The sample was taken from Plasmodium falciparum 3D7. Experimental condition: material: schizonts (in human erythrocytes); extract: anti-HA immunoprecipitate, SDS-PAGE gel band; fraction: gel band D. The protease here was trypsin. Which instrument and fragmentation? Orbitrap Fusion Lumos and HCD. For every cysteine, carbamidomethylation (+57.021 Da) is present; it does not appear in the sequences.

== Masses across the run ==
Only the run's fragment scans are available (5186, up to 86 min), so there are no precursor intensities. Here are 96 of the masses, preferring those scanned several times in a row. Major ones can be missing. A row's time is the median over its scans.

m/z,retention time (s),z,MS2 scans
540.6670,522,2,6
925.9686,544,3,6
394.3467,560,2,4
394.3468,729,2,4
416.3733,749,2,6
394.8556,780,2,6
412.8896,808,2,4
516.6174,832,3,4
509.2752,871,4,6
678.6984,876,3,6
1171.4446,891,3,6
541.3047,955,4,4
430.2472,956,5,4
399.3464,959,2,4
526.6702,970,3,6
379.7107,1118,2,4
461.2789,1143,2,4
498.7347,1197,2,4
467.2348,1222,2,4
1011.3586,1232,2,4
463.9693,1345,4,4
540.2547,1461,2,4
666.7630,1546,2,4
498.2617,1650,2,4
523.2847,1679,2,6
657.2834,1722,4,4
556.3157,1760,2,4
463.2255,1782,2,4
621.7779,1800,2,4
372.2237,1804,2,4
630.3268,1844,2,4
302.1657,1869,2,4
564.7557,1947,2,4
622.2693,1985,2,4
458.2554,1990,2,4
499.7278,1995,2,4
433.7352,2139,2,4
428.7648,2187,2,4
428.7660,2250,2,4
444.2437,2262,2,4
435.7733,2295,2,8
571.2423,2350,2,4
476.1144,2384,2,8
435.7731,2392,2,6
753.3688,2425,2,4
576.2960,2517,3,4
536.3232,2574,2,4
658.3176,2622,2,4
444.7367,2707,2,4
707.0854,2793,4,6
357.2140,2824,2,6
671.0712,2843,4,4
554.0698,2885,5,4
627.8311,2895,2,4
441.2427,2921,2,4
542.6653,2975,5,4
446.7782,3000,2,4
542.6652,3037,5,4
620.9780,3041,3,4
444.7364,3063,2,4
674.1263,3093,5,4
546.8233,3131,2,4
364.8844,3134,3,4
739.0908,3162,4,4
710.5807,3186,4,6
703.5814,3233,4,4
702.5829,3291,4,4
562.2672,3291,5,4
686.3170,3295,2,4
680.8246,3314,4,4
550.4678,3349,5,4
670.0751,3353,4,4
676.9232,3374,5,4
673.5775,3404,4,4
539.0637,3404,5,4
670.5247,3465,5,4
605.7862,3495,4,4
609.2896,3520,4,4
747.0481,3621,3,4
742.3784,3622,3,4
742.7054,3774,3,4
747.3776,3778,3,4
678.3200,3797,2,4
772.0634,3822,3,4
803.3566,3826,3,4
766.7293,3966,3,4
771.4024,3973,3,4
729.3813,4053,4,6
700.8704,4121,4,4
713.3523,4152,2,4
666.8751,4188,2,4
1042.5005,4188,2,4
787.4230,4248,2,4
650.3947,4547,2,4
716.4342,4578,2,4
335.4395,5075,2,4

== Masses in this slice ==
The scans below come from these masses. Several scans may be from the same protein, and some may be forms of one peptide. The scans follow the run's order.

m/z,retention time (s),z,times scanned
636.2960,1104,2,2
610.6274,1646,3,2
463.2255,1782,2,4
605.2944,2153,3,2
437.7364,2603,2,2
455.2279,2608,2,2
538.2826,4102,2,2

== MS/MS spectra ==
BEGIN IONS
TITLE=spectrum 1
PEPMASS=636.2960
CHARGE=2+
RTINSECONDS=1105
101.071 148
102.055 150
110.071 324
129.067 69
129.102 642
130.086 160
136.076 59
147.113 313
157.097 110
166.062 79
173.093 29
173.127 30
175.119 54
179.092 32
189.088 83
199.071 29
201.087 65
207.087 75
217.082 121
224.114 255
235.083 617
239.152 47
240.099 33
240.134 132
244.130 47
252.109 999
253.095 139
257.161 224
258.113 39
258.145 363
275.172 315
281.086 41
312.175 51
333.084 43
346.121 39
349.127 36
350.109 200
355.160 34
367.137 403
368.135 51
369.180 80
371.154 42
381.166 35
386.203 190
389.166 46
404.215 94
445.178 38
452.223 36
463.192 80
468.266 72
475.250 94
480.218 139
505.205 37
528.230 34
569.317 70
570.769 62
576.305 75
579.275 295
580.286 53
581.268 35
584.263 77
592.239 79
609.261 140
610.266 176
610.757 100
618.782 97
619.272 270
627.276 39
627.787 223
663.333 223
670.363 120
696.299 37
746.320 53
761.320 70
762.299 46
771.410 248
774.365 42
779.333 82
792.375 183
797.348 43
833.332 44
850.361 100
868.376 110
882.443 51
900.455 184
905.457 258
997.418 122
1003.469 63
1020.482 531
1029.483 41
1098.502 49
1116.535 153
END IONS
Assignments: [(101.071, "Imm-Q"), (102.055, "Imm-E"), (110.071, "Imm-H"), (129.102, "y1-H2O"), (130.086, "y1-NH3"), (147.113, "y1"), (173.093, "int TA"), (189.088, "int ST"), (199.071, "int ES-H2O"), (201.087, "int AE"), (217.082, "int ES"), (224.114, "a2"), (235.083, "b2-NH3"), (252.109, "b2"), (253.095, "int HD"), (257.161, "y2-H2O"), (258.145, "y2-NH3"), (275.172, "y2"), (349.127, "b3-H2O"), (350.109, "b3-NH3"), (367.137, "b3"), (386.203, "y3-H2O"), (389.166, "int ESTA"), (404.215, "y3"), (452.223, "a4"), (463.192, "b4-NH3"), (475.250, "y4"), (480.218, "b4"), (570.769, "y10-NH3++"), (576.305, "y5"), (579.275, "y10++"), (581.268, "a5"), (592.239, "b5-NH3"), (609.261, "b5"), (627.787, "precursor-NH3++"), (663.333, "y6"), (696.299, "b6"), (774.365, "y7-H2O"), (779.333, "b7-H2O"), (792.375, "y7"), (797.348, "b7"), (850.361, "b8-H2O"), (868.376, "b8"), (905.457, "y8"), (997.418, "b9"), (1003.469, "y9-NH3"), (1020.482, "y9")]
First choice: NHDLESTAEQK, near certain
From: Sporozoite and liver stage tryptophan-rich protein, putative (PF3D7_0830500, Q8IBD1)

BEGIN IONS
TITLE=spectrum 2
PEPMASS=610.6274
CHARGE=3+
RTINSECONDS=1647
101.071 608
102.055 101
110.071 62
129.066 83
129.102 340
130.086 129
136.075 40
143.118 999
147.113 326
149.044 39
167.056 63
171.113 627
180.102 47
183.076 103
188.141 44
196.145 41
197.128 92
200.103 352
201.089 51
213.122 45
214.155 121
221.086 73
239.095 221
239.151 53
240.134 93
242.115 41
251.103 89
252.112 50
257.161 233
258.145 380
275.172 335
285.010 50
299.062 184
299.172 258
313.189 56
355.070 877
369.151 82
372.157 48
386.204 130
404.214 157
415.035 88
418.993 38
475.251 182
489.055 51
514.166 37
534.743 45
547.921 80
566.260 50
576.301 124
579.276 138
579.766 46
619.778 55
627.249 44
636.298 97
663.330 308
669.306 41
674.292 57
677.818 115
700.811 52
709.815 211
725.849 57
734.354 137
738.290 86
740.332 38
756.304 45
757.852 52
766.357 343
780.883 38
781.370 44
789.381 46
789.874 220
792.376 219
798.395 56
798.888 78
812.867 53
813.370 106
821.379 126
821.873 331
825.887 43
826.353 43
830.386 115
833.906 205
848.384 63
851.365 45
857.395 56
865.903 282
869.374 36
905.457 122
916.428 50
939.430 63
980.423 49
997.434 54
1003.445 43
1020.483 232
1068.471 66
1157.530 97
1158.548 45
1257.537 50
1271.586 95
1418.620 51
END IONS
Relative to scan 1, this peptide measures about 558.28 Da heavier. Recurring here: scan 1's y3, y4, y5, y6, y7, y8, y9 and y10++.
Assignments: [(101.071, "Imm-Q"), (102.055, "Imm-E"), (110.071, "Imm-H"), (129.102, "y1-H2O"), (130.086, "y1-NH3"), (143.118, "a2"), (147.113, "y1"), (171.113, "b2"), (183.076, "int AE-H2O"), (200.103, "int AQ"), (201.089, "int AE"), (252.112, "int NH"), (257.161, "y2-H2O"), (258.145, "y2-NH3"), (275.172, "y2"), (299.172, "b3"), (313.189, "int AQI"), (386.204, "y3-H2O"), (404.214, "y3"), (475.251, "y4"), (576.301, "y5"), (579.276, "y10++"), (636.298, "y11++"), (663.330, "y6"), (669.306, "b12-H2O++"), (677.818, "y12-CH4SO++"), (700.811, "y12-H2O++"), (709.815, "y12++"), (734.354, "y13-CH4SO++"), (766.357, "y13++"), (792.376, "y7"), (821.379, "y14-H2O++"), (821.873, "y14-NH3++"), (830.386, "y14++"), (833.906, "y15-CH4SO++"), (857.395, "y15-NH3++"), (865.903, "y15++"), (905.457, "y8"), (1020.483, "y9"), (1271.586, "y11"), (1418.620, "y12")]
First choice: VAQIM[Oxidation]NHDLESTAEQK, near certain
From: Sporozoite and liver stage tryptophan-rich protein, putative (PF3D7_0830500, Q8IBD1)

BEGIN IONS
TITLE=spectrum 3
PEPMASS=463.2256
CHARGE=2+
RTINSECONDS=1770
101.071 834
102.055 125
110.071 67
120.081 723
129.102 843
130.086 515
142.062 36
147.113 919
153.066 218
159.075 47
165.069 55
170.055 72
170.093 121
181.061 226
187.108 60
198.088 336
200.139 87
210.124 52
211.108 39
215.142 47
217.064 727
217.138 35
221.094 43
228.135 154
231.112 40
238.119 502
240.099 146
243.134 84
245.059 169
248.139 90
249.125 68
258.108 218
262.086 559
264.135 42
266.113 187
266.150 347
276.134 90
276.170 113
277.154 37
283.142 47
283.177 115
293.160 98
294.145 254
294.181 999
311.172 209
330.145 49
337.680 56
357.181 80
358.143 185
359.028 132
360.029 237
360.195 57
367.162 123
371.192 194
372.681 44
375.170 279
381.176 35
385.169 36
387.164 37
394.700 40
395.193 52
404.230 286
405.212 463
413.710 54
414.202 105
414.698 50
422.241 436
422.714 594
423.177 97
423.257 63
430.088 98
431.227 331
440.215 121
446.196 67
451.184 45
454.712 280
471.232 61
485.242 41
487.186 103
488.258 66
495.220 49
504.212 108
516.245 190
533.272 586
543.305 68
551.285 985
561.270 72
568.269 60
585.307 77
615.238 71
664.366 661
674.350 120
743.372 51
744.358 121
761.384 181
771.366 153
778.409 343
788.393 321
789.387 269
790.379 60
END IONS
Assignments: [(101.071, "Imm-Q"), (102.055, "Imm-E"), (120.081, "Imm-F"), (129.102, "y1-H2O"), (130.086, "y1-NH3"), (147.113, "y1"), (198.088, "b2-CH4SO"), (200.139, "int NL-CO"), (228.135, "int NL"), (240.099, "int EQ-H2O"), (243.134, "int LE"), (245.059, "b2-NH3"), (248.139, "int QF-CO"), (258.108, "int EQ"), (262.086, "b2"), (276.134, "int QF"), (276.170, "y2-H2O"), (277.154, "y2-NH3"), (294.181, "y2"), (311.172, "b3-CH4SO"), (358.143, "b3-NH3"), (371.192, "int LEQ"), (375.170, "b3"), (404.230, "y3-H2O"), (405.212, "y3-NH3"), (422.241, "y3"), (431.227, "precursor-CH4SO++"), (440.215, "b4-CH4SO"), (454.712, "precursor-NH3++"), (487.186, "b4-NH3"), (504.212, "b4"), (533.272, "y4-H2O"), (551.285, "y4"), (568.269, "b5-CH4SO"), (664.366, "y5"), (761.384, "y6-NH3"), (778.409, "y6")]
First choice: M[Oxidation]NLEQFK, near certain
From: Sporozoite and liver stage tryptophan-rich protein, putative (PF3D7_0830500, Q8IBD1)

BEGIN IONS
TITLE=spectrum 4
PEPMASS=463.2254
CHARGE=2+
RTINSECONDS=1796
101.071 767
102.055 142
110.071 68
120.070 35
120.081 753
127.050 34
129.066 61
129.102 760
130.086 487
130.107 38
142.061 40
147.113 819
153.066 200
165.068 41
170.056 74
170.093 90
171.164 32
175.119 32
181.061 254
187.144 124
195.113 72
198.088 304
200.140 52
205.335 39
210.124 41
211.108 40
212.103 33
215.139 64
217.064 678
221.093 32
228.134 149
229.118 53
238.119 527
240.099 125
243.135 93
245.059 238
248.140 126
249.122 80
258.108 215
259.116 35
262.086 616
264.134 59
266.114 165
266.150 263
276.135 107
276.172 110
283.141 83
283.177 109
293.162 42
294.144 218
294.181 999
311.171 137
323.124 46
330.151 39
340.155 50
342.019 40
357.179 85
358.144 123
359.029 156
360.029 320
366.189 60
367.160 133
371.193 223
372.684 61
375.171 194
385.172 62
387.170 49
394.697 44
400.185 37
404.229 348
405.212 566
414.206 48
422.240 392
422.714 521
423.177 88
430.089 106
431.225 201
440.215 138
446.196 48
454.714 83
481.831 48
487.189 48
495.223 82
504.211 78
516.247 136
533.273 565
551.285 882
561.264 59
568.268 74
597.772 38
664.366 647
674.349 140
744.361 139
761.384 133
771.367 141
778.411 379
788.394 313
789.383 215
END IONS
Same precursor as scan 3 and at about the same time. Recurring here: scan 3's b3, b4, y1, y2, y3, y4, y5 and y6.
Assignments: [(101.071, "Imm-Q"), (102.055, "Imm-E"), (120.081, "Imm-F"), (129.102, "y1-H2O"), (130.086, "y1-NH3"), (130.107, "y1-H2O 13C"), (147.113, "y1"), (198.088, "b2-CH4SO"), (200.140, "int NL-CO"), (215.139, "int LE-CO"), (228.134, "int NL"), (240.099, "int EQ-H2O"), (243.135, "int LE"), (245.059, "b2-NH3"), (248.140, "int QF-CO"), (258.108, "int EQ"), (262.086, "b2"), (276.135, "int QF"), (276.172, "y2-H2O"), (294.181, "y2"), (311.171, "b3-CH4SO"), (357.179, "int NLE"), (358.144, "b3-NH3"), (371.193, "int LEQ"), (375.171, "b3"), (404.229, "y3-H2O"), (405.212, "y3-NH3"), (422.240, "y3"), (431.225, "precursor-CH4SO++"), (440.215, "b4-CH4SO"), (454.714, "precursor-NH3++"), (487.189, "b4-NH3"), (504.211, "b4"), (533.273, "y4-H2O"), (551.285, "y4"), (664.366, "y5"), (761.384, "y6-NH3"), (778.411, "y6")]
First choice: M[Oxidation]NLEQFK, near certain
From: Sporozoite and liver stage tryptophan-rich protein, putative (PF3D7_0830500, Q8IBD1)

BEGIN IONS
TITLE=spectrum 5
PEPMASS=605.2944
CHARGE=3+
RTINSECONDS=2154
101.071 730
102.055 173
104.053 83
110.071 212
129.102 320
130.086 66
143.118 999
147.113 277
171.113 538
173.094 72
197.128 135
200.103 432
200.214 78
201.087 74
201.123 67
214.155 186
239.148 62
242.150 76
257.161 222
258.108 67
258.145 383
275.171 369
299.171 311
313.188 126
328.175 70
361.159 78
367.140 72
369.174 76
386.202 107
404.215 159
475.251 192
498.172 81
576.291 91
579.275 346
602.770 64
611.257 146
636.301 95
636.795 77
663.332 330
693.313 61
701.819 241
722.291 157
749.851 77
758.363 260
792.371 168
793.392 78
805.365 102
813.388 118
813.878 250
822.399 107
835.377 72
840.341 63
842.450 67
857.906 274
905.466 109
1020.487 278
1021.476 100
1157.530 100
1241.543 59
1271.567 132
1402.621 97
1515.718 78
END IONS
Against scan 2, the neutral mass is about 16.00 Da lighter. Shared peaks include scan 2's y5, y6, y7, y8, y9, y10++, y11 and y11++. Shifted by that mass, divided by the ion's charge: scan 2's y12 to 1402.621, y12++ to 701.819, y13++ to 758.363, y14++ to 822.399, y15++ to 857.906.
Assignments: [(101.071, "Imm-Q"), (102.055, "Imm-E"), (104.053, "Imm-M"), (110.071, "Imm-H"), (129.102, "y1-H2O"), (130.086, "y1-NH3"), (143.118, "a2"), (147.113, "y1"), (171.113, "b2"), (173.094, "int TA"), (200.103, "int AQ"), (201.087, "int AE"), (214.155, "int QI-CO"), (242.150, "int QI"), (257.161, "y2-H2O"), (258.108, "int EQ"), (258.145, "y2-NH3"), (275.171, "y2"), (299.171, "b3"), (313.188, "int AQI"), (386.202, "y3-H2O"), (404.215, "y3"), (475.251, "y4"), (576.291, "y5"), (579.275, "y10++"), (636.301, "y11++"), (663.332, "y6"), (693.313, "y12-NH3++"), (701.819, "y12++"), (749.851, "y13-NH3++"), (758.363, "y13++"), (792.371, "y7"), (813.388, "y14-H2O++"), (813.878, "y14-NH3++"), (822.399, "y14++"), (857.906, "y15++"), (905.466, "y8"), (1020.487, "y9"), (1157.530, "y10"), (1271.567, "y11"), (1402.621, "y12"), (1515.718, "y13")]
First choice: VAQIMNHDLESTAEQK, near certain
From: Sporozoite and liver stage tryptophan-rich protein, putative (PF3D7_0830500, Q8IBD1)

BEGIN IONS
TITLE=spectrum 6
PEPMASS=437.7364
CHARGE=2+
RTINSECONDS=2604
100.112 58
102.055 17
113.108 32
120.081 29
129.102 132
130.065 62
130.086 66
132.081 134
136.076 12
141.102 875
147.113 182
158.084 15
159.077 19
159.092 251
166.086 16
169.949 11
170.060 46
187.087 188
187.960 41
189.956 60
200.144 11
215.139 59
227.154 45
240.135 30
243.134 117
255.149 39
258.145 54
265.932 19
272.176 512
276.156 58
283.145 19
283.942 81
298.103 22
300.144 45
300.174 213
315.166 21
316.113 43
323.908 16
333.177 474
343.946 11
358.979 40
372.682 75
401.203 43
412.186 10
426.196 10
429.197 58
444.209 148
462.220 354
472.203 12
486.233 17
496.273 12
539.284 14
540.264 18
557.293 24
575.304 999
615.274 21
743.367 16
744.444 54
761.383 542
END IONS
Assignments: [(102.055, "Imm-E"), (129.102, "y1-H2O"), (130.086, "y1-NH3"), (147.113, "y1"), (159.092, "Imm-W"), (215.139, "int LE-CO"), (243.134, "int LE"), (258.145, "y2-H2O"), (272.176, "a2"), (276.156, "y2"), (298.103, "int EGE-H2O"), (300.174, "b2"), (315.166, "y3-H2O"), (316.113, "int EGE"), (333.177, "y3"), (372.682, "y6-NH3++"), (429.197, "int LEGE"), (444.209, "y4-H2O"), (462.220, "y4"), (486.233, "int WLEG"), (557.293, "y5-H2O"), (575.304, "y5"), (743.367, "y6-H2O"), (761.383, "y6")]
First choice: LWLEGEK, near certain
From: Sporozoite and liver stage tryptophan-rich protein, putative (PF3D7_0830500, Q8IBD1)

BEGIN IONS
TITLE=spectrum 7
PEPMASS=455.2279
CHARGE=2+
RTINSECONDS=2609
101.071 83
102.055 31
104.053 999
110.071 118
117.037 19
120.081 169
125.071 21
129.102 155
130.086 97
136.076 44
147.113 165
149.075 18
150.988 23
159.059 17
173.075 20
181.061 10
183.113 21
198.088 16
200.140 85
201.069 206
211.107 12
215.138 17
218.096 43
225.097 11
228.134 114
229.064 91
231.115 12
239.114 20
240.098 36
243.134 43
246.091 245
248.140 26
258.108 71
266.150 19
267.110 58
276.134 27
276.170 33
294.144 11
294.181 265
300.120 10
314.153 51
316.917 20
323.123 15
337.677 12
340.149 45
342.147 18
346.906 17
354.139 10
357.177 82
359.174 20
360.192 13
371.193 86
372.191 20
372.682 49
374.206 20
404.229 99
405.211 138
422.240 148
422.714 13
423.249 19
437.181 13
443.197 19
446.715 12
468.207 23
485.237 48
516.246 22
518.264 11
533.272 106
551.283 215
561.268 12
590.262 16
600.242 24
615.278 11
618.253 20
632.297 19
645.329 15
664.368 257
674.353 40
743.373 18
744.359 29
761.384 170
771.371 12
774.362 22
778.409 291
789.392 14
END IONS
Against scan 4, the neutral mass is about 16.00 Da lighter. The peaks in common include that scan's y1, y2, y3, y4, y5 and y6. Moved by the same mass: that scan's b2 to 246.091, b3 to 359.174.
Assignments: [(101.071, "Imm-Q"), (102.055, "Imm-E"), (104.053, "Imm-M"), (120.081, "Imm-F"), (129.102, "y1-H2O"), (130.086, "y1-NH3"), (147.113, "y1"), (200.140, "int NL-CO"), (215.138, "int LE-CO"), (218.096, "a2"), (228.134, "int NL"), (229.064, "b2-NH3"), (240.098, "int EQ-H2O"), (243.134, "int LE"), (246.091, "b2"), (248.140, "int QF-CO"), (258.108, "int EQ"), (276.134, "int QF"), (276.170, "y2-H2O"), (294.181, "y2"), (342.147, "b3-NH3"), (357.177, "int NLE"), (359.174, "b3"), (371.193, "int LEQ"), (404.229, "y3-H2O"), (405.211, "y3-NH3"), (422.240, "y3"), (446.715, "precursor-NH3++"), (485.237, "int NLEQ"), (518.264, "int LEQF"), (533.272, "y4-H2O"), (551.283, "y4"), (664.368, "y5"), (761.384, "y6-NH3"), (778.409, "y6")]
First choice: MNLEQFK, near certain
From: Sporozoite and liver stage tryptophan-rich protein, putative (PF3D7_0830500, Q8IBD1)

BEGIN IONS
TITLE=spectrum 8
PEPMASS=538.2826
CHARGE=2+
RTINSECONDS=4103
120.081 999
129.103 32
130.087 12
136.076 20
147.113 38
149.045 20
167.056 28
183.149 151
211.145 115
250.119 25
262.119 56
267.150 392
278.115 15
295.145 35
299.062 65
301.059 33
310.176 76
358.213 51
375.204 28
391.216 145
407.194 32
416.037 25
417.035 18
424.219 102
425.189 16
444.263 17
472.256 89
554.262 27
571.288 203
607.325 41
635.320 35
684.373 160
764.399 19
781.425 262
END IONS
Assignments: [(120.081, "Imm-F"), (129.103, "y1-H2O"), (130.087, "y1-NH3"), (136.076, "Imm-Y"), (147.113, "y1"), (183.149, "int PL-CO"), (211.145, "int PL"), (250.119, "int NY-CO"), (262.119, "int FN"), (267.150, "a2"), (278.115, "int NY"), (295.145, "b2"), (310.176, "y2"), (358.213, "int FPL"), (375.204, "int LFN"), (391.216, "y6++"), (407.194, "y3-NH3"), (424.219, "y3"), (472.256, "int PLFN"), (554.262, "y4-NH3"), (571.288, "y4"), (635.320, "int PLFNY"), (684.373, "y5"), (764.399, "y6-NH3"), (781.425, "y6")]
First choice: FFPLFNYK, near certain
From: Sporozoite and liver stage tryptophan-rich protein, putative (PF3D7_0830500, Q8IBD1)

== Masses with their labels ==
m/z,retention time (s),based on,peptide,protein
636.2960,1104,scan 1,NHDLESTAEQK,"Sporozoite and liver stage tryptophan-rich protein, putative (Q8IBD1)"
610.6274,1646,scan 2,VAQIM[Oxidation]NHDLESTAEQK,"Sporozoite and liver stage tryptophan-rich protein, putative (Q8IBD1)"
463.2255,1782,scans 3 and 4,M[Oxidation]NLEQFK,"Sporozoite and liver stage tryptophan-rich protein, putative (Q8IBD1)"
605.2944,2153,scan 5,VAQIMNHDLESTAEQK,"Sporozoite and liver stage tryptophan-rich protein, putative (Q8IBD1)"
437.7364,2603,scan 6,LWLEGEK,"Sporozoite and liver stage tryptophan-rich protein, putative (Q8IBD1)"
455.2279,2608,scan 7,MNLEQFK,"Sporozoite and liver stage tryptophan-rich protein, putative (Q8IBD1)"
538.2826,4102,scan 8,FFPLFNYK,"Sporozoite and liver stage tryptophan-rich protein, putative (Q8IBD1)"

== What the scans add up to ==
- Scans 1, 2, 3, 4, 5, 6, 7 and 8: 5 peptides of Sporozoite and liver stage tryptophan-rich protein, putative (PF3D7_0830500, Q8IBD1). These scans cover residues 1-7, 192-198, 426-433 and 634-649 of its 675 residues.